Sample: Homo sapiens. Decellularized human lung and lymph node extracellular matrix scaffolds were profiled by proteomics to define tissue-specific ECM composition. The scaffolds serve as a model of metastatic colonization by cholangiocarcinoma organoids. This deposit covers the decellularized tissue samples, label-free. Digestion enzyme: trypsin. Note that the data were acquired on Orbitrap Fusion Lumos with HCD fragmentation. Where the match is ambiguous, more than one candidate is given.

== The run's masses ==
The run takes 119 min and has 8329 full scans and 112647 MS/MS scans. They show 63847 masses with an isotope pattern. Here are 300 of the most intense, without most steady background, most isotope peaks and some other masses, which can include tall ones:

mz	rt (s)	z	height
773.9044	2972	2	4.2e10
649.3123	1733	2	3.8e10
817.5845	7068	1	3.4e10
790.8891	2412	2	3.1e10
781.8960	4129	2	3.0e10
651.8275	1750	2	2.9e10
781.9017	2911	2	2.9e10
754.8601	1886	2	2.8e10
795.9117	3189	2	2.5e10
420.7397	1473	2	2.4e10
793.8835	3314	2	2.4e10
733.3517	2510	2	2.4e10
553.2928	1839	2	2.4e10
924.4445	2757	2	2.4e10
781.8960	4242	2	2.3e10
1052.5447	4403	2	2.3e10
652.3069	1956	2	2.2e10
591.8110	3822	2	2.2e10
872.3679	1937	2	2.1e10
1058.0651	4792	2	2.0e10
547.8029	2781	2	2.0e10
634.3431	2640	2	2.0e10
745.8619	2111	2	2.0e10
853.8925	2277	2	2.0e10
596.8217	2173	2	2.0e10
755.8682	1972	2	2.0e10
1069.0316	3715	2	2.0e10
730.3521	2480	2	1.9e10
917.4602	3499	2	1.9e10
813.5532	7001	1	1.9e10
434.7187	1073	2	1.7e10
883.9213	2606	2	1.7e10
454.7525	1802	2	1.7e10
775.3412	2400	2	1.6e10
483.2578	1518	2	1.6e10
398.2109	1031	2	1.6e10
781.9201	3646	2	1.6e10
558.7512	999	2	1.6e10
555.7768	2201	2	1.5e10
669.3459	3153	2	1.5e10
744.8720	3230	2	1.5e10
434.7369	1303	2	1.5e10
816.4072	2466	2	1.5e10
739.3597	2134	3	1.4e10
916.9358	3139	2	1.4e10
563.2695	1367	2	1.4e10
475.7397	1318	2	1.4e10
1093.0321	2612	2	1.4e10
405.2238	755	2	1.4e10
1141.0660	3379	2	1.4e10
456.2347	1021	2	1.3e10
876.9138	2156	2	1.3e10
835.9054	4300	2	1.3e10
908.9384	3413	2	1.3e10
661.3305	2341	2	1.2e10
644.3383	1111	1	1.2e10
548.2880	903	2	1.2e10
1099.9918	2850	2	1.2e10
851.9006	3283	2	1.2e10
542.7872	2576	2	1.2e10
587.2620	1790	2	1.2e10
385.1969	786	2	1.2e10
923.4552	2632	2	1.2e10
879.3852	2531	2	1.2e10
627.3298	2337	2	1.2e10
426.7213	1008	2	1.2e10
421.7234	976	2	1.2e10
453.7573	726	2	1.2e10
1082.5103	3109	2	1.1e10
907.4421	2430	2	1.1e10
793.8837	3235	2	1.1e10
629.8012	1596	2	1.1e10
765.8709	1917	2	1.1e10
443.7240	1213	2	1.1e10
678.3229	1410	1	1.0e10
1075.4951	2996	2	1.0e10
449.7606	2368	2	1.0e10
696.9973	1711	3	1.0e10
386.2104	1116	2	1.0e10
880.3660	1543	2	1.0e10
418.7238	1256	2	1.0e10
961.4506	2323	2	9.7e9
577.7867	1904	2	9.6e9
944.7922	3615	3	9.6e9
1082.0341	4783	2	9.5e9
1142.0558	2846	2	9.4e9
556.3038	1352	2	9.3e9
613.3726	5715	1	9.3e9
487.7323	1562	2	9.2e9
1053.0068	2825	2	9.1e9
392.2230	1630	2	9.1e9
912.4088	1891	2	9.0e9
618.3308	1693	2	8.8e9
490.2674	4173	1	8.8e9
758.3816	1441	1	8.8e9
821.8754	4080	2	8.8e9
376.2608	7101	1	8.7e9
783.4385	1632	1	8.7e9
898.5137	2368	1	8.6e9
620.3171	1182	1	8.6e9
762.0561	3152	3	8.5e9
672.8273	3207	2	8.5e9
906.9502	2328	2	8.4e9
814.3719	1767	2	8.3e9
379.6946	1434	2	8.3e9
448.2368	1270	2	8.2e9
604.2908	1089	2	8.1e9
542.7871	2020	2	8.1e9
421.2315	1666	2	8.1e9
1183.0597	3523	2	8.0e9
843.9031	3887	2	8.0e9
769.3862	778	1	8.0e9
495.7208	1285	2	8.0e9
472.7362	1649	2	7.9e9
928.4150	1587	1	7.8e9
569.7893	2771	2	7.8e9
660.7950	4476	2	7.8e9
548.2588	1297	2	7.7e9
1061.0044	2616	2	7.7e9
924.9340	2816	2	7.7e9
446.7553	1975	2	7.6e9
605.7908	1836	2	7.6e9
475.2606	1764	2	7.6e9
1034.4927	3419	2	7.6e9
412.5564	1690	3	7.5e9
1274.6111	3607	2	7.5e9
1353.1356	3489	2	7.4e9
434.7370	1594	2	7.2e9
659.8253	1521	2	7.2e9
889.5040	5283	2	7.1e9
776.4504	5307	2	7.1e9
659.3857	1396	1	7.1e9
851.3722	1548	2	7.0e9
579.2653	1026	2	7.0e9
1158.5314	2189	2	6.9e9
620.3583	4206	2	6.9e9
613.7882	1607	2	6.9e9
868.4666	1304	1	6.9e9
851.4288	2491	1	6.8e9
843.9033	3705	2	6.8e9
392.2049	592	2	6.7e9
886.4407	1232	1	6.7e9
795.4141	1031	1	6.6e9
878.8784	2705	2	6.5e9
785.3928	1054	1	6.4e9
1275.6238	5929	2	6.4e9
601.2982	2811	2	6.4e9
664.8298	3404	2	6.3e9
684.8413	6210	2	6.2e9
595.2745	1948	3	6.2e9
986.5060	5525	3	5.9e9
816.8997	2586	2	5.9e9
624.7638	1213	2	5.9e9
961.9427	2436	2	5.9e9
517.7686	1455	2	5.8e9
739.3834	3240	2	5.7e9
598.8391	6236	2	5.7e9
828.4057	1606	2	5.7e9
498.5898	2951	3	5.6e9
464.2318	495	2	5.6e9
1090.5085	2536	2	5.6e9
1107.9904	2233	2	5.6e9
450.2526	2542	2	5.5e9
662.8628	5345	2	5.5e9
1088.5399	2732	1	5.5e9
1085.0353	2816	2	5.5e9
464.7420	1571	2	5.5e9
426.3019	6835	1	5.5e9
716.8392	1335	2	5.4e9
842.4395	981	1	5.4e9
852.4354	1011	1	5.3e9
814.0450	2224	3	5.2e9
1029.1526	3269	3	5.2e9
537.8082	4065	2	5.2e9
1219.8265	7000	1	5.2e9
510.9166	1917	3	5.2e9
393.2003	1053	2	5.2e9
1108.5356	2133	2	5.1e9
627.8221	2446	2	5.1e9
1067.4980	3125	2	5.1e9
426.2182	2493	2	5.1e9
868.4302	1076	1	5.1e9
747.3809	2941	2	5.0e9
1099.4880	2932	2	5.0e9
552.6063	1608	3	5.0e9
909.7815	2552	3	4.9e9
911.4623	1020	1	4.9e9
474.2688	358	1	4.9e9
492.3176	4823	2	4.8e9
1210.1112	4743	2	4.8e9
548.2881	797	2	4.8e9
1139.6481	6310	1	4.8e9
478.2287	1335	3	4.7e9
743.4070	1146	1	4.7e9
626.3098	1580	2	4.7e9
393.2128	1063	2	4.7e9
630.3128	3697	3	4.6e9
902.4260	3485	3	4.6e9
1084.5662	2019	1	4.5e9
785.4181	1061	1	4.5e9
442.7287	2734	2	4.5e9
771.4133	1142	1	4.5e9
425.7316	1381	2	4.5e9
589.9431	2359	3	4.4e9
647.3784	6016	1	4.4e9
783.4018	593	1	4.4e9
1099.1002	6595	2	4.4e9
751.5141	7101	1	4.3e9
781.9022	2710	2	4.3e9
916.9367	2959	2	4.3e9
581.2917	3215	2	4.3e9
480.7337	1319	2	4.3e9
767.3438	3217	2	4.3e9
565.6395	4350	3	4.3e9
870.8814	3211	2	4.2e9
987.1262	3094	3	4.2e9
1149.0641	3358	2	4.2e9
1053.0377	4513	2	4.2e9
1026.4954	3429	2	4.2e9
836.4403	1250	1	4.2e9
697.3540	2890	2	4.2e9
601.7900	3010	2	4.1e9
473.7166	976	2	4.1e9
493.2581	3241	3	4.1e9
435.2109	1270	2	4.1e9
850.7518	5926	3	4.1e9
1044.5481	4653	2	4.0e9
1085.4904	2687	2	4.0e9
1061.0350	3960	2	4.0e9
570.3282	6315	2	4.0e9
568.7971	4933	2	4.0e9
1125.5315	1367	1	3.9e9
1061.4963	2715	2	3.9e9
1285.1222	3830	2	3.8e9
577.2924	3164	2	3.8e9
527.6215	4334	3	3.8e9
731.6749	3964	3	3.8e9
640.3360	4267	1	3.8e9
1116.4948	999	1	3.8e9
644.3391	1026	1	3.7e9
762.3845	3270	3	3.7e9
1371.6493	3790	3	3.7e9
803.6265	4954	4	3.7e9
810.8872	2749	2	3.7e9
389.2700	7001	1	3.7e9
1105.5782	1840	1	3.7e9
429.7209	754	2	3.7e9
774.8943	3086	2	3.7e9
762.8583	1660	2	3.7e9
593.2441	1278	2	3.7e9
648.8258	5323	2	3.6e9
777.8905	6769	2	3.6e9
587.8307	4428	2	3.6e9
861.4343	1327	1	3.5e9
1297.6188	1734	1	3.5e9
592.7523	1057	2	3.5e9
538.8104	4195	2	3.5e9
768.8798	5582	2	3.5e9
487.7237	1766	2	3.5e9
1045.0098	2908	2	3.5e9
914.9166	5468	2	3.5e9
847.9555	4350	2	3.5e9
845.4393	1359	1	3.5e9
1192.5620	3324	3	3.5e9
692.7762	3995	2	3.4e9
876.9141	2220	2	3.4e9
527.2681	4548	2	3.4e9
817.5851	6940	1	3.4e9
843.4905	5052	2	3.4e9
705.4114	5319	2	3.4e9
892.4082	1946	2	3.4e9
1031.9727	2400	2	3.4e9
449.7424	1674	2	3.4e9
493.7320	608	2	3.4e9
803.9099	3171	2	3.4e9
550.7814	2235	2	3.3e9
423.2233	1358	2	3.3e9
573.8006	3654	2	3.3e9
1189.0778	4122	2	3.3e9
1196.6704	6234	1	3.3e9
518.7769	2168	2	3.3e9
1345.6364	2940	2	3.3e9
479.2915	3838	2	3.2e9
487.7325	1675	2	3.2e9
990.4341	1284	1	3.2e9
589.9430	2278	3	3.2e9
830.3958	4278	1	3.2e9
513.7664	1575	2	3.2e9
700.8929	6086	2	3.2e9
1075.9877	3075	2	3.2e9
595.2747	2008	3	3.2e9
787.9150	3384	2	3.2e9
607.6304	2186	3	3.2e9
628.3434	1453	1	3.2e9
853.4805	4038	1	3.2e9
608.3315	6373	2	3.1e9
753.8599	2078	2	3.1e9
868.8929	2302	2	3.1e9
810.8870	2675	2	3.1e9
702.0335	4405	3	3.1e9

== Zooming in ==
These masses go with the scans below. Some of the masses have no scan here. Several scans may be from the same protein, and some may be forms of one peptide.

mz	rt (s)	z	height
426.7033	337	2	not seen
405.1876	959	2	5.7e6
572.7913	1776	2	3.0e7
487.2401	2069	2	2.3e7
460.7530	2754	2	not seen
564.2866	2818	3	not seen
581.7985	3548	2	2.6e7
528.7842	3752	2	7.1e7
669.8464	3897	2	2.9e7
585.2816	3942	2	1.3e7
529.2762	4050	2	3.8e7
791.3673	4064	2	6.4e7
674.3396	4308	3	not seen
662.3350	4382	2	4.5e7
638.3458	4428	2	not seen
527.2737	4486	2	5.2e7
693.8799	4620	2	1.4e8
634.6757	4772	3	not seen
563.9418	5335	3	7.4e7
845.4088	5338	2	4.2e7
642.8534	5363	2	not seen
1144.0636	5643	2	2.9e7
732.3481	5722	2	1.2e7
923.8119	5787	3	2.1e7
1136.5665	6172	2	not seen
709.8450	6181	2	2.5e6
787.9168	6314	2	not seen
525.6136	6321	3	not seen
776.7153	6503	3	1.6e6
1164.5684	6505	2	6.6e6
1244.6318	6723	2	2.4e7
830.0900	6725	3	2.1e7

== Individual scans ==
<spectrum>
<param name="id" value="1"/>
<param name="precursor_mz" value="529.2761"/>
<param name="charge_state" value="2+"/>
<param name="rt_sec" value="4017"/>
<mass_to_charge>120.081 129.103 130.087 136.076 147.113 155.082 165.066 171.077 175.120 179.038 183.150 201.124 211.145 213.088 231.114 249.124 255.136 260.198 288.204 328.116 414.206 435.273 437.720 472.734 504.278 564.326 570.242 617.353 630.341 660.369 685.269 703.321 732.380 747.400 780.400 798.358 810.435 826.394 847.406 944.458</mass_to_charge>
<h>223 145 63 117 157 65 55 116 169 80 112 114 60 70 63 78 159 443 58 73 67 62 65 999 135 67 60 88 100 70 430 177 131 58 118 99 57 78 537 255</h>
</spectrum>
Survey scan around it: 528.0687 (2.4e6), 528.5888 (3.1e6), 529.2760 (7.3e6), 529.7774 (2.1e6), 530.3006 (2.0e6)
Suggested sequence: LPN[+0.9840]DLEDLK
Certainty: 99%
Protein: Laminin subunit alpha-3 (LAMA3, Q16787)
Marked peaks: y8 2+ at 472.734; y7 at 847.406; y2 at 260.198; internal PN[+0.9840]DLED at 685.269; y8 at 944.458; y1 at 147.113; y1-H2O at 129.103; y6 at 732.380; a2 at 183.150; b7 at 798.358; y5 at 617.353; internal PN[+0.9840]D at 328.116; internal PN[+0.9840] at 213.088; y1-NH3 at 130.087; internal PN[+0.9840]DLE at 570.242; b2 at 211.145

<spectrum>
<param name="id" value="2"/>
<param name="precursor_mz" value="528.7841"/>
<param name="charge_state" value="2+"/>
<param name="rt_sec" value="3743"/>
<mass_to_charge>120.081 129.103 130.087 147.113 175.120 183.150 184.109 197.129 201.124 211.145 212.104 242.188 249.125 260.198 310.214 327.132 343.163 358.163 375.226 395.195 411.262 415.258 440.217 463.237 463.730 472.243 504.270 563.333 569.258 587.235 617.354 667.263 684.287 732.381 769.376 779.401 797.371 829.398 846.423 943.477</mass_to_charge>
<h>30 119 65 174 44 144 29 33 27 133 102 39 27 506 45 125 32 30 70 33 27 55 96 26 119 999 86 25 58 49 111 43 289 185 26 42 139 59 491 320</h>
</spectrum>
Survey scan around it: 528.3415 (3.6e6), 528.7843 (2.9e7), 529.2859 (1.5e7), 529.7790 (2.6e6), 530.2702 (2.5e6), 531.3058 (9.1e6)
Against scan 1, the neutral mass is about 0.98 Da lighter. Shared peaks include that scan's b2, y1, y2, y5 and y6. Moved by the same mass, divided by the ion's charge: scan 1's b7 to 797.371, y7 to 846.423, y8 to 943.477, y8 2+ to 472.243.
Suggested sequence: LPNDLEDLK
Certainty: 99%
Protein: Laminin subunit alpha-3 (LAMA3, Q16787)
Marked peaks: y8 2+ at 472.243; y2 at 260.198; y7 at 846.423; y8 at 943.477; internal PNDLED at 684.287; y6 at 732.381; y1 at 147.113; a2 at 183.150; b7 at 797.371; b2 at 211.145; internal PND at 327.132; y8-NH3 2+ at 463.730; y1-H2O at 129.103; y5 at 617.354; internal PN at 212.104; b4 at 440.217; y4 at 504.270; y3 at 375.226; y1-NH3 at 130.087; y7-NH3 at 829.398; internal PNDLE at 569.258; y2-H2O at 242.188; internal NDL at 343.163; internal DLE at 358.163; internal PN-CO at 184.109; a7 at 769.376; y8-H2O 2+ at 463.237

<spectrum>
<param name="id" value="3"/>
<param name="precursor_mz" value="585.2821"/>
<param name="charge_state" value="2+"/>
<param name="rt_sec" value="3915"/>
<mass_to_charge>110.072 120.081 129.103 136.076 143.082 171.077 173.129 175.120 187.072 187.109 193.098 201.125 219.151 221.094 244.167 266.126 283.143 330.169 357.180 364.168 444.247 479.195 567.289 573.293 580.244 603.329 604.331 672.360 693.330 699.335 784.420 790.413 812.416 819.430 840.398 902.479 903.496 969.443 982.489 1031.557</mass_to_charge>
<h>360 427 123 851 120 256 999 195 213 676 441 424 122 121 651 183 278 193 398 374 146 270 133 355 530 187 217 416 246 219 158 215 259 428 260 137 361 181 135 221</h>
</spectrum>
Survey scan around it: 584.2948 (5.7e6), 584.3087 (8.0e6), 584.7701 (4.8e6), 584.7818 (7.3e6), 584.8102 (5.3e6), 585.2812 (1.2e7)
Suggested sequence: SLEFITN[+0.9840]C[+57.0215]GK
Certainty: 99%
Protein: Laminin subunit alpha-3 (LAMA3, Q16787)
Marked peaks: a2 at 173.129; y2-NH3 at 187.109; y5 at 580.244; imm. F at 120.081; b2 at 201.125; y3 at 364.168; y4 at 479.195; y7 at 840.398; y6 at 693.330; b3 at 330.169; y8 at 969.443; y1-H2O at 129.103

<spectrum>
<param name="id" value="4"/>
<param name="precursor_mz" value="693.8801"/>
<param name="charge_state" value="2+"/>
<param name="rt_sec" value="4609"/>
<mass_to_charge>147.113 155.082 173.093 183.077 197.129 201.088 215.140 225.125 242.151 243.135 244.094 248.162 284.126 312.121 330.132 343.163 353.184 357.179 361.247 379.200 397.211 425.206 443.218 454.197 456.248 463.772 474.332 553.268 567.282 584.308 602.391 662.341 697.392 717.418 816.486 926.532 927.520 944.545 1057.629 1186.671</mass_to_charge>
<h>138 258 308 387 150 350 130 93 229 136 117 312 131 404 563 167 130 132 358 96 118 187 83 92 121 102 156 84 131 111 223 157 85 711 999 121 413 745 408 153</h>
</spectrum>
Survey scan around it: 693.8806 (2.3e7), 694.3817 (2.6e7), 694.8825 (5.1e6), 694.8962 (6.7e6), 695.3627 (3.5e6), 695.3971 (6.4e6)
Suggested sequence: EAELQVDQILTK
Certainty: 99%
Protein: Laminin subunit alpha-3 (LAMA3, Q16787)
Marked peaks: y7 at 816.486; y8 at 944.545; y6 at 717.418; b3 at 330.132; y8-NH3 at 927.520; y9 at 1057.629; b3-H2O at 312.121; b2-H2O at 183.077; y3 at 361.247; b2 at 201.088; y2 at 248.162; a2 at 173.093; internal LQ at 242.151; y5 at 602.391; b4-H2O at 425.206; internal QVD at 343.163; y4 at 474.332; y10 at 1186.671; internal LT-H2O at 197.129; y1 at 147.113; internal EL at 243.135; internal DQI at 357.179; internal LT at 215.140; internal LQVD at 456.248; y8-H2O at 926.532; internal DQ at 244.094; y8-H2O 2+ at 463.772; internal EL-H2O at 225.125; b5-H2O at 553.268; b4 at 443.218

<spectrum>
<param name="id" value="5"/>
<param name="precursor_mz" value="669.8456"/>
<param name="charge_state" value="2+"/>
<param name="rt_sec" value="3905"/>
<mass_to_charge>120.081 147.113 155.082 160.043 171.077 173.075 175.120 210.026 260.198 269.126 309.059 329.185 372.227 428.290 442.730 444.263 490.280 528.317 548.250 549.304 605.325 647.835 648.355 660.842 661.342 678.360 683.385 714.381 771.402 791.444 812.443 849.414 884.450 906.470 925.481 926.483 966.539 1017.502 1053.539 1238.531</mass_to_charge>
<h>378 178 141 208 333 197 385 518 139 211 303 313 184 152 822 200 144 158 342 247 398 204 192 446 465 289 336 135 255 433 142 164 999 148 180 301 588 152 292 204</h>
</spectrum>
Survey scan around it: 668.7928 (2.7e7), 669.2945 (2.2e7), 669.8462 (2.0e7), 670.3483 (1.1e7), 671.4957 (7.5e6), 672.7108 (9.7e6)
Suggested sequence: ERFN[+0.9840]ISTPAFR
Certainty: 99%
Protein: Laminin subunit alpha-3 (LAMA3, Q16787)
Marked peaks: p-H2O 2+ M+1 at 661.342; p-H2O 2+ at 660.842; y7 at 791.444; y10 2+ at 605.325; y1 at 175.120; imm. F at 120.081; b4 at 548.250; y9 at 1053.539; y6 at 678.360; b2-NH3 at 269.126; b7 at 849.414; b9 at 1017.502; y8 at 906.470; y4 at 490.280

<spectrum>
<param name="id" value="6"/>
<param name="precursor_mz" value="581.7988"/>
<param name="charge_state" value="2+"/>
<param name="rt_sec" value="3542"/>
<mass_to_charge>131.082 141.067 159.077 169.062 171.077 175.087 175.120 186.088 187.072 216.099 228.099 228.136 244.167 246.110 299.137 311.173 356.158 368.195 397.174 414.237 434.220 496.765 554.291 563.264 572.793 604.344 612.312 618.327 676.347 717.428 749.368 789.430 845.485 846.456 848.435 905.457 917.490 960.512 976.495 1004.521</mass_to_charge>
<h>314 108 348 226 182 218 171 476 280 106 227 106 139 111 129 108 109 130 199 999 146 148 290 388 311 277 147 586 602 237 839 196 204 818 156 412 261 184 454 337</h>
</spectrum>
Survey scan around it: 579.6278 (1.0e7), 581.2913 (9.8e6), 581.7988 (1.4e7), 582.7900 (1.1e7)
Suggested sequence: SASAGLLEQMR
Certainty: 99%
Protein: Laminin subunit alpha-3 (LAMA3, Q16787)
Marked peaks: y7 at 846.456; y5 at 676.347; y4 at 563.264; b2 at 159.077; y9 at 1004.521; a2 at 131.082; p-H2O 2+ at 572.793; y8 at 917.490; b3-H2O at 228.099; y6 at 789.430; y1 at 175.120; y3 at 434.220; b4-H2O at 299.137; b3 at 246.110; b5-H2O at 356.158; b2-H2O at 141.067; internal SAG at 216.099

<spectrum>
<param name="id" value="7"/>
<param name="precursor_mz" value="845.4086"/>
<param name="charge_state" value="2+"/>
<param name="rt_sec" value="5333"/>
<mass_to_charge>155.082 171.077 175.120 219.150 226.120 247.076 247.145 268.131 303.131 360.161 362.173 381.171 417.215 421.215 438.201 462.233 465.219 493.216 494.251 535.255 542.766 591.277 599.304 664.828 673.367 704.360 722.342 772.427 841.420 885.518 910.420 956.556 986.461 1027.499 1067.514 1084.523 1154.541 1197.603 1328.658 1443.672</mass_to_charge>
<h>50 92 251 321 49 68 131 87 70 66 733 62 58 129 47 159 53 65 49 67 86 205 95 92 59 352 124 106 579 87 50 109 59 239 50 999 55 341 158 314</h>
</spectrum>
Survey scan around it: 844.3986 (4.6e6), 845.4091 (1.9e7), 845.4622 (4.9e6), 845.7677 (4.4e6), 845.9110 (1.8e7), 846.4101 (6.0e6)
Suggested sequence: FVDMLGWHLETADR
Certainty: 99%
Protein: Laminin subunit alpha-3 (LAMA3, Q16787)
Marked peaks: y9 at 1084.523; b3 at 362.173; y7 at 841.420; y6 at 704.360; y10 at 1197.603; a2 at 219.150; y12 at 1443.672; y1 at 175.120; y8 at 1027.499; y5 at 591.277; y4 at 462.233; y11 at 1328.658; b2 at 247.145; y7 2+ at 421.215; y12 2+ at 722.342; y10 2+ at 599.304; y11 2+ at 664.828; y9 2+ at 542.766; internal DM at 247.076; internal DML at 360.161; b4 at 493.216; internal GWH at 381.171; b8 at 986.461; a4 at 465.219; internal LGWH at 494.251

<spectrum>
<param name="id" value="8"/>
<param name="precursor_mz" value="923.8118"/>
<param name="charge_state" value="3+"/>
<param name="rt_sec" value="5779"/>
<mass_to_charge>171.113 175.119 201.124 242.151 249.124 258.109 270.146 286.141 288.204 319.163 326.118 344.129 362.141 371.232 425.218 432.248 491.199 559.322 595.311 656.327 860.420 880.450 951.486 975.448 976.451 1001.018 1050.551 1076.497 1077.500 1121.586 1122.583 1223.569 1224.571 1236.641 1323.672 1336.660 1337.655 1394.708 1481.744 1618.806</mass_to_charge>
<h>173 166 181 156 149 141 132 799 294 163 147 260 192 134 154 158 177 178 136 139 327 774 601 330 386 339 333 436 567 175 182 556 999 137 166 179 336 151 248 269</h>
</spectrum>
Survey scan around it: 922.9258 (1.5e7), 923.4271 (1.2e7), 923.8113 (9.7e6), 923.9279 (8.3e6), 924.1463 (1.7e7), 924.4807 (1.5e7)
Suggested sequence: VADLQELPATIHSASWVAPTSYLGDK
Certainty: 99%
Protein: Laminin subunit alpha-3 (LAMA3, Q16787)
Marked peaks: b3 at 286.141; y8 at 880.450; y9 at 951.486; y19 2+ at 1001.018; y10 at 1050.551; y15 at 1618.806; y14 at 1481.744; b2 at 171.113; y12 at 1323.672; y3 at 319.163; y4 at 432.248; y13 at 1394.708; b6 at 656.327; y11 at 1236.641; y5 at 595.311; internal PAT at 270.146

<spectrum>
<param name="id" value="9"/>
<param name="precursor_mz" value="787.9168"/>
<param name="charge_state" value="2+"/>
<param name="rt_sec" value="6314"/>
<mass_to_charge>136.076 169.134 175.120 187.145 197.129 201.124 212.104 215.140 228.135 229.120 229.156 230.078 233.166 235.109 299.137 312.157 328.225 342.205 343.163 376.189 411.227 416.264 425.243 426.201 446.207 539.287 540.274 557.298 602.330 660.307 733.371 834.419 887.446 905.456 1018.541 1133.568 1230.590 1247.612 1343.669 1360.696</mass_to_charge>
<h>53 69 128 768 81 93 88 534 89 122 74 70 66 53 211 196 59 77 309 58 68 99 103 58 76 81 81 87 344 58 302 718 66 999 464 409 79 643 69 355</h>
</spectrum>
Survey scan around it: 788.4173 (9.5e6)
Suggested sequence: TLLNDLATMGEQLR
Certainty: 99%
Protein: Laminin subunit alpha-3 (LAMA3, Q16787)
Marked peaks: y8 at 905.456; a2 at 187.145; y7 at 834.419; y11 at 1247.612; b2 at 215.140; y9 at 1018.541; y10 at 1133.568; y12 at 1360.696; y5 at 602.330; internal LND at 343.163; y6 at 733.371; y1 at 175.120; internal DL at 229.120; b4-NH3 at 425.243; y3 at 416.264; internal DL-CO at 201.124; internal LN at 228.135; b5 at 557.298; b5-H2O at 539.287; b2-H2O at 197.129; b5-NH3 at 540.274; y11-NH3 at 1230.590; internal ND at 230.078; y12-NH3 at 1343.669; y8-H2O at 887.446; b3 at 328.225

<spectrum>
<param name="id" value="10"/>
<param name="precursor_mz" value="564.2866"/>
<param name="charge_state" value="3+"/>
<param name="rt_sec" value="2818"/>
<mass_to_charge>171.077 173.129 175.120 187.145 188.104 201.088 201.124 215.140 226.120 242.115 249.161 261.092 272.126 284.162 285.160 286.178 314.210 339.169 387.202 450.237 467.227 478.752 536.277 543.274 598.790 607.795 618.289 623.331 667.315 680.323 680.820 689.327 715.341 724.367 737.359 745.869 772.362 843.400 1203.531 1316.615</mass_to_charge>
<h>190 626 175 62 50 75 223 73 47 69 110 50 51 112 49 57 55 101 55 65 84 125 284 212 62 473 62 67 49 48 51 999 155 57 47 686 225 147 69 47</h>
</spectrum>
Suggested sequence: SIIYEETNTPRPDR
Certainty: 99%
Protein: Laminin subunit alpha-3 (LAMA3, Q16787)
Marked peaks: y11 2+ at 689.327; y12 2+ at 745.869; a2 at 173.129; y10 2+ at 607.795; b2 at 201.124; y9 2+ at 543.274; y1 at 175.120; y8 2+ at 478.752; y5-NH3 at 623.331; y10-H2O 2+ at 598.790; b3 at 314.210; y3 at 387.202; y11-NH3 2+ at 680.820; y11-H2O 2+ at 680.323; y12-NH3 2+ at 737.359

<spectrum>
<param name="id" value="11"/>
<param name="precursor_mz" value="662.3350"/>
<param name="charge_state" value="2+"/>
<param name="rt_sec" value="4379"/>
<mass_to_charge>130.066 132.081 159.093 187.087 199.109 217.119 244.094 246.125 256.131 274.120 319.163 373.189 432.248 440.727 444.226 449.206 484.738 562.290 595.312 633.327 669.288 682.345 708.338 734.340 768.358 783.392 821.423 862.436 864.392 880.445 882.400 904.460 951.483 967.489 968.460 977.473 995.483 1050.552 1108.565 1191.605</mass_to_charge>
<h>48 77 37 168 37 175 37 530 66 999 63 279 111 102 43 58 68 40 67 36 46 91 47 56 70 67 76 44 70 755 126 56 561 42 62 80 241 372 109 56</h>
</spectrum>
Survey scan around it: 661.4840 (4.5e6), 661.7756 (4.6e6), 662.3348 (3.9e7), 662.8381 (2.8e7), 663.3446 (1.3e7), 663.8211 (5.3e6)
Compared with scan 8, this peptide measures about 1445.76 Da lighter. Recurring here: scan 8's y3, y4, y5, y8, y9 and y10.
Suggested sequence: SWVAPTSYLGDK
Certainty: 99%
Protein: Laminin subunit alpha-3 (LAMA3, Q16787)
Marked peaks: b2 at 274.120; y8 at 880.445; y9 at 951.483; a2 at 246.125; y10 at 1050.552; b3 at 373.189; y4 at 432.248; y8 2+ at 440.727; y6 at 682.345; y7 at 783.392; y5 at 595.312; y3 at 319.163; internal PTSY at 449.206; y8-H2O at 862.436; b4 at 444.226; internal PTSYL at 562.290; imm. W at 159.093; internal PT at 199.109

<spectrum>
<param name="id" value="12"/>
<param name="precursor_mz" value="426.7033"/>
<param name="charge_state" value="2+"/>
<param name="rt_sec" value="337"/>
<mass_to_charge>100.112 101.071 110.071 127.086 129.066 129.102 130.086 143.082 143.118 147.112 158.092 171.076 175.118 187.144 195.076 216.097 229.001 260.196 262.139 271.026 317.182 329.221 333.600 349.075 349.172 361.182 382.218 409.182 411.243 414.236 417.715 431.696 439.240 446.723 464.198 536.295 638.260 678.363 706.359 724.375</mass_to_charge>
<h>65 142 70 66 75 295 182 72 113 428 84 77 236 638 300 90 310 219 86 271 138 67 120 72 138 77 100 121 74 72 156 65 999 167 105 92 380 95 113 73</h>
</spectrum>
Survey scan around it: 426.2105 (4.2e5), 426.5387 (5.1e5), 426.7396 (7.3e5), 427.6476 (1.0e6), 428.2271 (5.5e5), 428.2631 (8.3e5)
Suggested sequence: TLSSN[+0.9840]SDK
Certainty: 99%
Protein: Laminin subunit alpha-3 (LAMA3, Q16787)
Marked peaks: a2 at 187.144; y1 at 147.112; y6 at 638.260; y1-H2O at 129.102; y1-NH3 at 130.086; y3 at 349.172; y4 at 464.198; y2 at 262.139

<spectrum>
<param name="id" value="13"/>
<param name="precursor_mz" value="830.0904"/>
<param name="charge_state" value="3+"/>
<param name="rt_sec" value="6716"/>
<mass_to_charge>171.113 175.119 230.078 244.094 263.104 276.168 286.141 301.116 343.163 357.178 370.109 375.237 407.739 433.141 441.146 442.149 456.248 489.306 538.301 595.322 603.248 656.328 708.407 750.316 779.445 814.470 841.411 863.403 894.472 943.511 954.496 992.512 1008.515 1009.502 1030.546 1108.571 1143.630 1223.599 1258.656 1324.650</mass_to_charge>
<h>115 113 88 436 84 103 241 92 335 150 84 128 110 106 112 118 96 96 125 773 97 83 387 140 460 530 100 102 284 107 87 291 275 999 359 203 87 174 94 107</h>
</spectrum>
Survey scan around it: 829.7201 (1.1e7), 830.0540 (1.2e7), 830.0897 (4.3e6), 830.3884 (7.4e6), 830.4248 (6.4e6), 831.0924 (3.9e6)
Suggested sequence: DQVIAEGQIEFDISEPEVAATVK
Certainty: 99%
Protein: Laminin subunit alpha-3 (LAMA3, Q16787)
Marked peaks: y8 at 814.470; b2 at 244.094; y10 at 1030.546; b3 at 343.163; y8 2+ at 407.739; y9 at 943.511; b8 at 841.411; y5 at 489.306; b4 at 456.248; y12 at 1258.656; b9 at 954.496; y11 at 1143.630; b6 at 656.328

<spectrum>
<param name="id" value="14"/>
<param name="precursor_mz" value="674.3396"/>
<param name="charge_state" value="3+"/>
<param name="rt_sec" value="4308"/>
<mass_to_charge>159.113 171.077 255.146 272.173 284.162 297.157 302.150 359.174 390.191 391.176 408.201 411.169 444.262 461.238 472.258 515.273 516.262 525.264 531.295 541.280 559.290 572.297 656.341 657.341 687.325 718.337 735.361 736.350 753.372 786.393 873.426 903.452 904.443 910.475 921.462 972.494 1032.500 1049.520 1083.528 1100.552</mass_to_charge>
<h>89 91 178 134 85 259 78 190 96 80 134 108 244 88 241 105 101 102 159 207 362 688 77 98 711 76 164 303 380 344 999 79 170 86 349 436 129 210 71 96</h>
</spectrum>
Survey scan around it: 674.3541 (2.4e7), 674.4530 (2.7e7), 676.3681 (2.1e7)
Suggested sequence: QAAHPTFPAQVSVDGGWPR
Certainty: 99%
Protein: Laminin subunit alpha-3 (LAMA3, Q16787)
Marked peaks: y8 at 873.426; y6 at 687.325; y5 at 572.297; y9 at 972.494; b7 at 753.372; b9 at 921.462; y7 at 786.393; b7-NH3 at 736.350; internal PAQ at 297.157; b10 at 1049.520; y2-NH3 at 255.146; b9-NH3 at 904.443; b7-H2O at 735.361; y2 at 272.173; b4 at 408.201; b10-NH3 at 1032.500; y4 at 515.273; b10 2+ at 525.264; b10-H2O 2+ at 516.262; y10 at 1100.552; b4-H2O at 390.191; b9 2+ at 461.238; b4-NH3 at 391.176; b9-H2O at 903.452; y10-NH3 at 1083.528

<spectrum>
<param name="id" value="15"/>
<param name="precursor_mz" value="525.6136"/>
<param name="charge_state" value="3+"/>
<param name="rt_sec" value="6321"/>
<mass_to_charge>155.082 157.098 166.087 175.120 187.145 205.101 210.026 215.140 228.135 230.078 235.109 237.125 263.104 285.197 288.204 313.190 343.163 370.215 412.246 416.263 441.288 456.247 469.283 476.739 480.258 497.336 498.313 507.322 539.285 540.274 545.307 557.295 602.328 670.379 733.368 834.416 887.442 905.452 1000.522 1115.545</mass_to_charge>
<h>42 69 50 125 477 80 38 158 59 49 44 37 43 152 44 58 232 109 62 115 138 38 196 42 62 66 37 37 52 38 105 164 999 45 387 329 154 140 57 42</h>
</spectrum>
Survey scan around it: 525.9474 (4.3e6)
The same neutral mass as scan 9, at another charge and at about the same time. Shared peaks include scan 9's b2, b5, y1, y3, y5, y6, y7 and y8.
Suggested sequence: TLLNDLATMGEQLR
Certainty: 99%
Protein: Laminin subunit alpha-3 (LAMA3, Q16787)
Marked peaks: y5 at 602.328; a2 at 187.145; y6 at 733.368; y7 at 834.416; internal LND at 343.163; b5 at 557.295; b2 at 215.140; y8-H2O at 887.442; y8 at 905.452; y1 at 175.120; y3 at 416.263; y4 at 545.307; internal LN at 228.135; y9-H2O at 1000.522; b5-H2O at 539.285; internal ND at 230.078; b6 at 670.379; y2 at 288.204; internal LLND at 456.247

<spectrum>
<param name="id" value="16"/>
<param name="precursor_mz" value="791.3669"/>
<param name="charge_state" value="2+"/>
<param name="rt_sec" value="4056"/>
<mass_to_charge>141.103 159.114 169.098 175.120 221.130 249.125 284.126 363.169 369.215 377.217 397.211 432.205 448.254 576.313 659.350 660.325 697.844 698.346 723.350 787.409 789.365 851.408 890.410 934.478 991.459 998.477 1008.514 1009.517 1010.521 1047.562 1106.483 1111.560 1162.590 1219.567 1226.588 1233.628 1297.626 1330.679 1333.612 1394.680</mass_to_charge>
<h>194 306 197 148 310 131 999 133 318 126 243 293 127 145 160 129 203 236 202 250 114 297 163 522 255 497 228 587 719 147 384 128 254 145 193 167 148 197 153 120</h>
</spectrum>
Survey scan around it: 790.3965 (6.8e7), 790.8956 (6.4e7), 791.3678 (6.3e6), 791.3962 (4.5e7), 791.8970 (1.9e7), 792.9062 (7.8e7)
Suggested sequence: TFNLN[+0.9840]TTEVEPC[+57.0215]R
Certainty: 99%
Protein: Laminin subunit alpha-3 (LAMA3, Q16787)
Marked peaks: y9 at 1106.483; a2 at 221.130; y3 at 432.205; y8 at 991.459; y7 at 890.410; y11 at 1333.612; y1 at 175.120; y10 at 1219.567; b3 at 363.169; b2 at 249.125; y6 at 789.365

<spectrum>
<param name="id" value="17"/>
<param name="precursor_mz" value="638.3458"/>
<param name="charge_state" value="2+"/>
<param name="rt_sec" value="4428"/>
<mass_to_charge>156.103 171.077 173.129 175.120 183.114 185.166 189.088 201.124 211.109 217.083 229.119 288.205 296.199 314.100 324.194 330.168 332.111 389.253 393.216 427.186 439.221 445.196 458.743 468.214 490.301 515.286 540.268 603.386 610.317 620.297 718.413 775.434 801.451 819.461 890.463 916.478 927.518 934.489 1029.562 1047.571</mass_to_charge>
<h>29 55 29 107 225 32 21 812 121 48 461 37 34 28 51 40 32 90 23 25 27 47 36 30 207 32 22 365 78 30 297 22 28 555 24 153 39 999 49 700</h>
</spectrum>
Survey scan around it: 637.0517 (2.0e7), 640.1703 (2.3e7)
Suggested sequence: EVIDTN[+0.9840]LTTLR
Certainty: 99%
Protein: Laminin subunit alpha-3 (LAMA3, Q16787)
Marked peaks: y8 at 934.489; a2 at 201.124; y9 at 1047.571; y7 at 819.461; b2 at 229.119; y5 at 603.386; y6 at 718.413; y4 at 490.301; y8-H2O at 916.478; b2-H2O at 211.109; y1 at 175.120; y3 at 389.253; b3-H2O at 324.194; y9-H2O at 1029.562; internal DT at 217.083; internal IDTN[+0.9840] at 445.196; internal IDT at 330.168; y2 at 288.205; y8-H2O 2+ at 458.743; internal DTN[+0.9840] at 332.111; y9-H2O 2+ at 515.286; y7-H2O at 801.451; internal DTN[+0.9840]-H2O at 314.100; b4-H2O at 439.221; b5-H2O at 540.268; internal DT-CO at 189.088

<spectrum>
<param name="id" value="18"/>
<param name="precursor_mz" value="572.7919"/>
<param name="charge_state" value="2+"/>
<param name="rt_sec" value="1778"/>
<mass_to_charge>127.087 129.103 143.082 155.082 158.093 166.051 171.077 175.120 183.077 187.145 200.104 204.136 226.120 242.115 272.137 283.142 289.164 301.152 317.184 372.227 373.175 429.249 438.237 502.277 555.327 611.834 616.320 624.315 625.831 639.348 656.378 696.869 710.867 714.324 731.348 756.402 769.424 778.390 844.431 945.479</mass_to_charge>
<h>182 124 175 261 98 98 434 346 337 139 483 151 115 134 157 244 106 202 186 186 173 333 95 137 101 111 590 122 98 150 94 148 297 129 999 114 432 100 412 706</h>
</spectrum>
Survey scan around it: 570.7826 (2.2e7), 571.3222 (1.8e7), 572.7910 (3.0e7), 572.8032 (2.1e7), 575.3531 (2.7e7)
Suggested sequence: AQTLN[+0.9840]NNVNR
Certainty: 95%
Protein: Laminin subunit alpha-3 (LAMA3, Q16787)
Marked peaks: y6 at 731.348; y8 at 945.479; y5 at 616.320; b2 at 200.104; y7 at 844.431; y1 at 175.120; b2-NH3 at 183.077; b3-H2O at 283.142; b3 at 301.152; y2-NH3 at 272.137; y4 at 502.277; y6-NH3 at 714.324; y2 at 289.164; y1-NH3 at 158.093

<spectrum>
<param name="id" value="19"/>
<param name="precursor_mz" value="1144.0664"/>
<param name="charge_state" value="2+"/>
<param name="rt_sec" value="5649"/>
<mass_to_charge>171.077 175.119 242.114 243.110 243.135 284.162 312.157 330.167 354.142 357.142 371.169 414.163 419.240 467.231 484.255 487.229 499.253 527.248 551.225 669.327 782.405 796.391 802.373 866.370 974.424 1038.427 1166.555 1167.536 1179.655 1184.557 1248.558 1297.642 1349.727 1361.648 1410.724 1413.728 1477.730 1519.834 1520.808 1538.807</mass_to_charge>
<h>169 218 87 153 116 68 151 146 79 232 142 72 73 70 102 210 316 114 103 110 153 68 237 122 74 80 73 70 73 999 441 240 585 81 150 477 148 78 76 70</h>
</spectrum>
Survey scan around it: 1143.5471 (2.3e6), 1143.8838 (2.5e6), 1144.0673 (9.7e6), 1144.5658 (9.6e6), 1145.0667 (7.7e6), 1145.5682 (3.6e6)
Suggested sequence: IESINQQLLPLGN[+0.9840]ISDNM[+15.9949]DR
Certainty: 90%
Protein: Laminin subunit alpha-3 (LAMA3, Q16787)
Marked peaks: y11-CH4SO at 1184.557; y11 at 1248.558; y12-CH4SO at 1297.642; y7-CH4SO at 802.373; y1 at 175.119; y4-CH4SO at 487.229; b3-H2O at 312.157; y13-CH4SO at 1410.724; b3 at 330.167; internal NQQ at 371.169; y7 at 866.370; b2 at 243.135; y4 at 551.225; internal INQQ at 484.255; y12 at 1361.648; y9 at 1038.427; y9-CH4SO at 974.424; b7-NH3 at 796.391

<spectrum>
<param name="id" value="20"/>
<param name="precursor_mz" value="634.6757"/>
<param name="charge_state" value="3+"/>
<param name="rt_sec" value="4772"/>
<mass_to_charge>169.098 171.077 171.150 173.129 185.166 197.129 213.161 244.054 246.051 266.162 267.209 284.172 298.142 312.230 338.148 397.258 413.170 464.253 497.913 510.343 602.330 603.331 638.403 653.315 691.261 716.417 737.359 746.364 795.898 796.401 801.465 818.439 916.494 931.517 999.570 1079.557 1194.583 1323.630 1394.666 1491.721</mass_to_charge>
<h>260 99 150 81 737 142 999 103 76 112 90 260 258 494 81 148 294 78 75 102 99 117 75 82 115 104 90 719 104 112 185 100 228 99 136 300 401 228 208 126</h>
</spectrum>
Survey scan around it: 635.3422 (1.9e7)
Suggested sequence: VLVVPAEN[+0.9840]YDYQILHK
Certainty: 99%
Protein: Laminin subunit alpha-3 (LAMA3, Q16787)
Marked peaks: b2 at 213.161; a2 at 185.166; y12 2+ at 746.364; b3 at 312.230; y9 at 1194.583; y8 at 1079.557; internal PAEN[+0.9840] at 413.170; internal PA at 169.098; y2 at 284.172; internal PAE at 298.142; y7 at 916.494; y10 at 1323.630; y11 at 1394.666; y6 at 801.465; y3 at 397.258; internal VP at 197.129; y12 at 1491.721; internal PAEN[+0.9840]YD at 691.261; y13 2+ M+1 at 796.401; y2-H2O at 266.162; y13 2+ at 795.898; y4 at 510.343; y12-H2O 2+ at 737.359; y10-H2O 2+ at 653.315; y5 at 638.403

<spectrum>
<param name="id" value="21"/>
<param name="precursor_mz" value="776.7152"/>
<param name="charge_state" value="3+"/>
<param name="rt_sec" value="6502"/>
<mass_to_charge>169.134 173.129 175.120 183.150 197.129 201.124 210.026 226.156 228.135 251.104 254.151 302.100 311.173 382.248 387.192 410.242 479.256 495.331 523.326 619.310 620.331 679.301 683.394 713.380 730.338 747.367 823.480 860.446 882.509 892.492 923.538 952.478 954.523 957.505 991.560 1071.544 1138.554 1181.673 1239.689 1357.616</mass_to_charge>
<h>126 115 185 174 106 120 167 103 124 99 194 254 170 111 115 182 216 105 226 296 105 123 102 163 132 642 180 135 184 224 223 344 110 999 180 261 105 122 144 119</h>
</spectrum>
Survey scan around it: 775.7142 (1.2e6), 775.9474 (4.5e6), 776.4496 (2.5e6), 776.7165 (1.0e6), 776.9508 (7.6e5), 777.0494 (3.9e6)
Suggested sequence: AN[+0.9840]DITDEVLDGLNPIQTDVER
Certainty: 85%
Protein: Laminin subunit alpha-3 (LAMA3, Q16787)
Marked peaks: y8 at 957.505; y6 at 747.367; y5 at 619.310; y9 at 1071.544; b3 at 302.100; y8 2+ at 479.256; y1 at 175.120; y7 at 860.446; y6-NH3 at 730.338; internal LN at 228.135

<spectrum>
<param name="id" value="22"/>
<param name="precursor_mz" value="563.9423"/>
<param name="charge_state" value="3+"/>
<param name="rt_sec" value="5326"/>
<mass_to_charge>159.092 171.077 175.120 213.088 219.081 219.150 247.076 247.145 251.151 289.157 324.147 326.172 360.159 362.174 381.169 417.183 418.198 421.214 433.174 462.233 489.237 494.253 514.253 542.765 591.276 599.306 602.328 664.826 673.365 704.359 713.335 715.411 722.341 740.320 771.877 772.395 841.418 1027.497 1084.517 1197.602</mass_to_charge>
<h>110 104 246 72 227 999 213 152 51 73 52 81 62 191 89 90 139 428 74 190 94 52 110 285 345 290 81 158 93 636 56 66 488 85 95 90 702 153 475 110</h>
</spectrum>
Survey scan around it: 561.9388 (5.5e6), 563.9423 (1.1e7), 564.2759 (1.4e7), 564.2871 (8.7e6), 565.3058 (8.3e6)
The same neutral mass as scan 7, in a different charge state and at about the same time. The peaks in common include that scan's y7 2+, y8, y9, y9 2+, y10, y10 2+, y11 2+ and y12 2+.
Suggested sequence: FVDMLGWHLETADR
Certainty: 99%
Protein: Laminin subunit alpha-3 (LAMA3, Q16787)
Marked peaks: a2 at 219.150; y7 at 841.418; y6 at 704.359; y12 2+ at 722.341; y9 at 1084.517; y7 2+ at 421.214; y5 at 591.276; y10 2+ at 599.306; y9 2+ at 542.765; y1 at 175.120; internal DM-CO at 219.081; internal DM at 247.076; b3 at 362.174; y4 at 462.233; y11 2+ at 664.826; y8 at 1027.497; b2 at 247.145; imm. W at 159.092; y10 at 1197.602; y8 2+ at 514.253; y13 2+ at 771.877; internal DMLG at 417.183; internal GWH at 381.169; internal DML at 360.159; y12-H2O 2+ at 713.335; internal LGWH at 494.253; internal WH at 324.147; internal HL at 251.151

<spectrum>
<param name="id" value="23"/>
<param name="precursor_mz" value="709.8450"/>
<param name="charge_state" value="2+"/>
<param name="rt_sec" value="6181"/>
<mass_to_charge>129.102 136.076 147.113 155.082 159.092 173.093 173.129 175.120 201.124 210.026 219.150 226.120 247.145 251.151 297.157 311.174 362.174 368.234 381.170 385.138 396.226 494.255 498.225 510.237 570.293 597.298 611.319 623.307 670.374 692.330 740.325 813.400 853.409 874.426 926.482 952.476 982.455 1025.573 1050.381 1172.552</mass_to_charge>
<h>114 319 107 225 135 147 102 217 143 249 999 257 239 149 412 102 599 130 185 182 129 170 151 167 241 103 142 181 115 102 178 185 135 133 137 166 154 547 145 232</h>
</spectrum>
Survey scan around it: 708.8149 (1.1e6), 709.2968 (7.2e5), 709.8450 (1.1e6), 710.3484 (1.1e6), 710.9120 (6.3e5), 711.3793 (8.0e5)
Against scan 7, the neutral mass is about 271.13 Da lighter. Shared peaks include scan 7's b2 and b3. Moved by the same mass: scan 7's y7 to 570.293 (y5 here), y9 to 813.400 (y7 here), y10 to 926.482 (y8 here), y12 to 1172.552 (y10 here).
Suggested sequence: FVDMLGWHLETA
Certainty: 85%
Protein: Laminin subunit alpha-3 (LAMA3, Q16787)
Marked peaks: a2 at 219.150; b3 at 362.174; y5 at 570.293; b2 at 247.145; y10 at 1172.552; y7 at 813.400; internal GWH at 381.170; internal LGWH at 494.255; y2-H2O at 173.093; y8 at 926.482; imm. W at 159.092

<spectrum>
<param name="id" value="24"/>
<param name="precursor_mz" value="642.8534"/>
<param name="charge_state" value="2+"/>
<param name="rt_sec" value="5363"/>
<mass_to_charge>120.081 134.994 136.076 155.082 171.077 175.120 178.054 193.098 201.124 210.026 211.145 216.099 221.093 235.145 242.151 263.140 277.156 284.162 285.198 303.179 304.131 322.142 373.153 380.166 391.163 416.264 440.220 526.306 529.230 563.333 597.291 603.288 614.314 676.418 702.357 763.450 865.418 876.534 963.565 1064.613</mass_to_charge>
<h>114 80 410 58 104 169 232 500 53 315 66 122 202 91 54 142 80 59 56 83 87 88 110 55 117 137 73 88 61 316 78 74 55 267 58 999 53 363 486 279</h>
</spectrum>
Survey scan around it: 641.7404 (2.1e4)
Suggested sequence: GYTSLSLFLQR
Certainty: 99%
Protein: Laminin subunit alpha-3 (LAMA3, Q16787)
Marked peaks: y6 at 763.450; a2 at 193.098; y8 at 963.565; imm. Y at 136.076; y7 at 876.534; y4 at 563.333; y9 at 1064.613; y5 at 676.418; b2 at 221.093; y1 at 175.120; y3 at 416.264; b4-H2O at 391.163; imm. F at 120.081; b3 at 322.142; b3-H2O at 304.131; y2 at 303.179; internal LQ at 242.151; internal SL at 201.124

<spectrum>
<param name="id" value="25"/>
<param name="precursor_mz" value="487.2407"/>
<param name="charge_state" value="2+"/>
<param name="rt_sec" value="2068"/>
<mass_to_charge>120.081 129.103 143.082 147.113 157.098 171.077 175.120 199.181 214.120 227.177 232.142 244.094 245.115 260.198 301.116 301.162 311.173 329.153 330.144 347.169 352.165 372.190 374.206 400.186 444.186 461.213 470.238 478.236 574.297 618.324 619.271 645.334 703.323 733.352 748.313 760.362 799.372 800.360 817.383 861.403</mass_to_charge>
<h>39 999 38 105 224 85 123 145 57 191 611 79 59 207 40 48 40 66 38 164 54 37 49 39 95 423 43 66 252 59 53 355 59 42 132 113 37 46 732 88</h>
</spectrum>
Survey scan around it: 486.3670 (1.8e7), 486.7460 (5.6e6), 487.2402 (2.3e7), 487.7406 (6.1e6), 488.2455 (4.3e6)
Suggested sequence: GVGDAINN[+0.9840]GR
Certainty: 99%
Protein: Laminin subunit alpha-3 (LAMA3, Q16787)
Marked peaks: a2 at 129.103; y8 at 817.383; y2 at 232.142; y4 at 461.213; y6 at 645.334; y5 at 574.297; b2 at 157.098; y3 at 347.169; y1 at 175.120; y7 at 760.362; y4-NH3 at 444.186; internal GDA at 244.094; p-H2O 2+ at 478.236; b3 at 214.120; y8-NH3 at 800.360; b5 at 400.186; y3-NH3 at 330.144; a5 at 372.190

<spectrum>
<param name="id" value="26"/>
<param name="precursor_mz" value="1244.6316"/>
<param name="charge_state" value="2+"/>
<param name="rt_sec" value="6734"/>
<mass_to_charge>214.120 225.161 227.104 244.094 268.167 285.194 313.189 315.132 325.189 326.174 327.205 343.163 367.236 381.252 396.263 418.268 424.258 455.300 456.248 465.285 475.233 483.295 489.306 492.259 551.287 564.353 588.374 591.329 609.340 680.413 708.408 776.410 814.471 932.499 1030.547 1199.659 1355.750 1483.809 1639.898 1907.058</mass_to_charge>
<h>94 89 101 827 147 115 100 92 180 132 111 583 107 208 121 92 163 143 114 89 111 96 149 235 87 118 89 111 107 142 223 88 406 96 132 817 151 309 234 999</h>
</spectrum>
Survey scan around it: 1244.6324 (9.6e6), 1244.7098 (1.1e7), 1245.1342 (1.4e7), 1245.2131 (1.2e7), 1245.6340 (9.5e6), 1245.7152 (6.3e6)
The same neutral mass as scan 13, in a different charge state and at about the same time. The peaks in common include scan 13's b2, b3, b4, y5, y8 and y10.
Suggested sequence: DQVIAEGQIEFDISEPEVAATVK
Certainty: 90%
Protein: Laminin subunit alpha-3 (LAMA3, Q16787)
Marked peaks: b2 at 244.094; b3 at 343.163; y8 at 814.471; y5 at 489.306; internal PEV at 326.174; y10 at 1030.547; b4 at 456.248; y4 at 418.268; internal EGQ at 315.132; y6 at 588.374

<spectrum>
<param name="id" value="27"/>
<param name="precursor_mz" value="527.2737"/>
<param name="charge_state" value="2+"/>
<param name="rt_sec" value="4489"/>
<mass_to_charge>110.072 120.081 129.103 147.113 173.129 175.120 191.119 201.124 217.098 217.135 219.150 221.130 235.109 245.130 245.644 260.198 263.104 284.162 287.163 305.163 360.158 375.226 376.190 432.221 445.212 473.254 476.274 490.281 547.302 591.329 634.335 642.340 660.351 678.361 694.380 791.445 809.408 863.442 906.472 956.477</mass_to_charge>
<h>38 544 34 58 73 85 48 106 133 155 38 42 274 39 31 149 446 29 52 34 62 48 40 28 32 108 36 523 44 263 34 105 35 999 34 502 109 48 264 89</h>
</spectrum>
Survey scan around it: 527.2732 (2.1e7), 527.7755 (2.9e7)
Relative to scan 5, this peptide measures about 285.14 Da lighter. Shared peaks include scan 5's y1, y4, y6, y7 and y8. Shifted by that mass: scan 5's b4 to 263.104 (b2 here).
Suggested sequence: FN[+0.9840]ISTPAFR
Certainty: 99%
Protein: Laminin subunit alpha-3 (LAMA3, Q16787)
Marked peaks: y6 at 678.361; imm. F at 120.081; y4 at 490.281; y7 at 791.445; b2 at 263.104; a2 at 235.109; y8 at 906.472; y5 at 591.329; y4-NH3 at 473.254; internal IS at 201.124; y1 at 175.120; internal IS-CO at 173.129; y5-H2O 2+ at 287.163; b3 at 376.190; y6-H2O at 660.351; y2-NH3 at 305.163; b4-H2O at 445.212; y4 2+ at 245.644

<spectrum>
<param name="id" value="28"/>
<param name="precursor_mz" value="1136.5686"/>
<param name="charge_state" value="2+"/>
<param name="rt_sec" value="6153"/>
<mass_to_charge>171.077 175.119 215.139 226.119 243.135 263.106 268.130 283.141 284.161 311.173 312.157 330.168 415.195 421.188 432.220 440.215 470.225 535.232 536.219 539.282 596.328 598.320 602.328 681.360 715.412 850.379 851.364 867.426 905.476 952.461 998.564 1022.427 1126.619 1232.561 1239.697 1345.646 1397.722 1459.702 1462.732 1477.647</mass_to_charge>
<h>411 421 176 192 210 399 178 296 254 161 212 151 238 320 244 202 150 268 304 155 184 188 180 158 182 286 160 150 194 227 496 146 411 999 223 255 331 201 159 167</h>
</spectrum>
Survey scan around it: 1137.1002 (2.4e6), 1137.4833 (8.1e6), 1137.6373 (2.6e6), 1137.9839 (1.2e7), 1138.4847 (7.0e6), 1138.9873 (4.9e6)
Suggested sequence: IESINQQLLPLGN[+0.9840]ISDNMDR selected as M+1
Certainty: 25%
Next best: IESIN[+0.9840]QQLLPLGN[+0.9840]ISDNMDR, 25%; IESIN[+0.9840]QQLLPLGNISDN[+0.9840]MDR, 15%; IESINQ[+0.9840]QLLPLGN[+0.9840]ISDNMDR, 10%
Protein: Laminin subunit alpha-3 (LAMA3, Q16787), if the peptide is right
Marked peaks (top candidate): y11 at 1232.561; y1 at 175.119; y3 at 421.188; y7 at 850.379; y4 at 535.232; y12 at 1345.646; b3-H2O at 312.157; b2 at 243.135; a2 at 215.139; b5-H2O at 539.282; b3 at 330.168; y9 at 1022.427

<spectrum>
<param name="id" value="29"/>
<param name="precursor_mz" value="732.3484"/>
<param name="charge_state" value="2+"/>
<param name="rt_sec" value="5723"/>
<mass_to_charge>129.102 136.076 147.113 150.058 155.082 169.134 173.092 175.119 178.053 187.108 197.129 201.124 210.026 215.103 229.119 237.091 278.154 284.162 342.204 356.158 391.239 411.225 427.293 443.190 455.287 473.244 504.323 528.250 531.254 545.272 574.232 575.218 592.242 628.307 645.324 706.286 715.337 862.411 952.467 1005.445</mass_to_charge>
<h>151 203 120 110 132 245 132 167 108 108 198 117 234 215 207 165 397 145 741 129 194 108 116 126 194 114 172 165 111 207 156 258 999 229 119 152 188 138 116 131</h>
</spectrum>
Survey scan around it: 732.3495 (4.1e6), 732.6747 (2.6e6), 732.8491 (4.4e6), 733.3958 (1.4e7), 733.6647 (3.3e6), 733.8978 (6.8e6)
Suggested sequence: VDIPVSFNPGSNSM
Certainty: 90%
Protein: Laminin subunit alpha-3 (LAMA3, Q16787)
Marked peaks: y6 at 592.242; y6-NH3 at 575.218; b2 at 215.103; internal PVSFN at 545.272; y2 at 237.091; y6-H2O at 574.232; y7 at 706.286; internal PVS at 284.162; internal NPGS at 356.158; internal PGSNS at 443.190; y1 at 150.058; a2 at 187.108

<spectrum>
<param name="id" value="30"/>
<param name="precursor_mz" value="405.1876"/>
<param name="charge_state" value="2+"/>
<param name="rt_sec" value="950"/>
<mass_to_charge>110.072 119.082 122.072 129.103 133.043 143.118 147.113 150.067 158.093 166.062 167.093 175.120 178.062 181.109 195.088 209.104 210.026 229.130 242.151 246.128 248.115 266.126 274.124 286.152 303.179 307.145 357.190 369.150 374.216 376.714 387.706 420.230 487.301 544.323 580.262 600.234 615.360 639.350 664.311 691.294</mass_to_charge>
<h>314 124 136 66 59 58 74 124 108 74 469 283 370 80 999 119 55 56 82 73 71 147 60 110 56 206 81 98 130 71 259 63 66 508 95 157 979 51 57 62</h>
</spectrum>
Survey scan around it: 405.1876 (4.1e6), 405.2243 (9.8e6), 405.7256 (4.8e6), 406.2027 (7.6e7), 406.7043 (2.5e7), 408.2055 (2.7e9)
Suggested sequence: TGAC[+57.0215]LC[+57.0215]K
Certainty: 75%
Protein: Laminin subunit alpha-3 (LAMA3, Q16787), if the peptide is right
Marked peaks: y2 at 307.145; y4 at 580.262; y1 at 147.113; y1-H2O at 129.103; y3 at 420.230; y6-NH3 at 691.294; imm. C(cam) at 133.043

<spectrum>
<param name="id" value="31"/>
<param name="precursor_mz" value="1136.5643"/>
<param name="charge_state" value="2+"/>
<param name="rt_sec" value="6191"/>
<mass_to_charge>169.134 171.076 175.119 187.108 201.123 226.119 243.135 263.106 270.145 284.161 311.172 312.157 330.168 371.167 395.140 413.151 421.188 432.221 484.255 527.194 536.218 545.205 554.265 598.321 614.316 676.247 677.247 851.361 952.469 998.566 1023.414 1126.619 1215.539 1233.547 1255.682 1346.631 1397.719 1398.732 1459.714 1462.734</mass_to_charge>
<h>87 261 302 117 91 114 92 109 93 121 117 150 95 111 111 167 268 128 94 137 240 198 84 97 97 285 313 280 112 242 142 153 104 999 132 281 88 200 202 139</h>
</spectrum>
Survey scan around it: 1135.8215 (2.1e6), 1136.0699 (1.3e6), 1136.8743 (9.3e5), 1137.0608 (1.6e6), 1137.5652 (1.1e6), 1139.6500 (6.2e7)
Relative to scan 19, the neutral mass is about 15.00 Da lighter. The peaks in common include that scan's b2, b3 and y1. Moved by the same mass: scan 19's y4 to 536.218, y7 to 851.361, y9 to 1023.414, y11 to 1233.547, y12 to 1346.631.
Suggested sequence: IESINQQLLPLGN[+0.9840]ISDN[+0.9840]MDR
Certainty: 98%
Protein: Laminin subunit alpha-3 (LAMA3, Q16787)
Marked peaks: y11 at 1233.547; y1 at 175.119; y12 at 1346.631; y7 at 851.361; y3 at 421.188; y4 at 536.218; y13 at 1459.714; b3-H2O at 312.157; y9 at 1023.414; internal NQQ at 371.167; y11-H2O at 1215.539; b3 at 330.168; internal INQQ at 484.255; b2 at 243.135; internal SI at 201.123

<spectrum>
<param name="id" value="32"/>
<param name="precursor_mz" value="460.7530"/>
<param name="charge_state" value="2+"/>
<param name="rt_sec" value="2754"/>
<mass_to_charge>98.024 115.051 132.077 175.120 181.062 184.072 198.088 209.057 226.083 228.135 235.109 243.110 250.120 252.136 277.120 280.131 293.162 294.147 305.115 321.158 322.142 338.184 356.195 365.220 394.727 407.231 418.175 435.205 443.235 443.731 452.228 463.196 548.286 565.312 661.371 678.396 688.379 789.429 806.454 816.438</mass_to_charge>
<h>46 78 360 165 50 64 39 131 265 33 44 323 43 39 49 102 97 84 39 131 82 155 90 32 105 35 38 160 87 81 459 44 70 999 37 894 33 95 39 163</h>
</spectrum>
Suggested sequence: NQLLNYR
Certainty: 99%
Protein: Laminin subunit alpha-3 (LAMA3, Q16787)
Marked peaks: y4 at 565.312; y5 at 678.396; y3 at 452.228; b2 at 243.110; b2-NH3 at 226.083; y1 at 175.120; y3-NH3 at 435.205; y2 at 338.184; y2-NH3 at 321.158; y6-NH3 at 789.429; b3 at 356.195; y4-NH3 at 548.286; y6 at 806.454; y5-NH3 at 661.371; internal LN at 228.135

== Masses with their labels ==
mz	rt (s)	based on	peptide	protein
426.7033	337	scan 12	TLSSN[+0.9840]SDK	LAMA3
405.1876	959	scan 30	TGAC[+57.0215]LC[+57.0215]K (uncertain)	LAMA3, if the peptide is right
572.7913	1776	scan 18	AQTLN[+0.9840]NNVNR	LAMA3
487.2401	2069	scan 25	GVGDAINN[+0.9840]GR	LAMA3
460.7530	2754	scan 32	NQLLNYR	LAMA3
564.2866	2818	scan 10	SIIYEETNTPRPDR	LAMA3
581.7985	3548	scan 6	SASAGLLEQMR	LAMA3
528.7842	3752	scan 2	LPNDLEDLK	LAMA3
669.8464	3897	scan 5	ERFN[+0.9840]ISTPAFR	LAMA3
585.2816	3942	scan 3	SLEFITN[+0.9840]C[+57.0215]GK	LAMA3
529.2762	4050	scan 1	LPN[+0.9840]DLEDLK	LAMA3
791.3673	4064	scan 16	TFNLN[+0.9840]TTEVEPC[+57.0215]R	LAMA3
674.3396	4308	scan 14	QAAHPTFPAQVSVDGGWPR	LAMA3
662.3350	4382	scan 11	SWVAPTSYLGDK	LAMA3
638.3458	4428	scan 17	EVIDTN[+0.9840]LTTLR	LAMA3
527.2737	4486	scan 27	FN[+0.9840]ISTPAFR	LAMA3
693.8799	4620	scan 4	EAELQVDQILTK	LAMA3
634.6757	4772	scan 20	VLVVPAEN[+0.9840]YDYQILHK	LAMA3
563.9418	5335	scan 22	FVDMLGWHLETADR	LAMA3
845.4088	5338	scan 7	FVDMLGWHLETADR	LAMA3
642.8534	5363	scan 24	GYTSLSLFLQR	LAMA3
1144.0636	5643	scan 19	IESINQQLLPLGN[+0.9840]ISDNM[+15.9949]DR	LAMA3
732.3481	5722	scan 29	VDIPVSFNPGSNSM	LAMA3
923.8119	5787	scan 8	VADLQELPATIHSASWVAPTSYLGDK	LAMA3
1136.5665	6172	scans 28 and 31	IESINQQLLPLGN[+0.9840]ISDN[+0.9840]MDR	LAMA3
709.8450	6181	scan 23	FVDMLGWHLETA	LAMA3
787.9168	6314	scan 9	TLLNDLATMGEQLR	LAMA3
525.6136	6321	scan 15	TLLNDLATMGEQLR	LAMA3
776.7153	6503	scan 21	AN[+0.9840]DITDEVLDGLNPIQTDVER	LAMA3
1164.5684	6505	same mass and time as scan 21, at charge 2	AN[+0.9840]DITDEVLDGLNPIQTDVER	LAMA3
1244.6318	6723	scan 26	DQVIAEGQIEFDISEPEVAATVK	LAMA3
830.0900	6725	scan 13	DQVIAEGQIEFDISEPEVAATVK	LAMA3

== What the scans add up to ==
- Scans 1, 2, 3, 4, 5, 6, 7, 8, 9, 10, 11, 12, 13, 14, 15, 16, 17, 18, 19, 20, 21, 22, 23, 24, 25, 26, 27, 29, 31 and 32: 25 peptides of Laminin subunit alpha-3 (LAMA3, Q16787). These scans cover residues 1135-1153, 1170-1192, 1204-1219, 1225-1234, 1475-1528, 1566-1579, 1828-1841, 1851-1861, 1872-1878, 1916-1925, 2218-2225, 2260-2270, 2295-2315, 2353-2372, 2403-2422, 2468-2479, 2580-2592, 2669-2678 and 2725-2735 of its 3333 residues. Scans 28 and 30 may belong here too.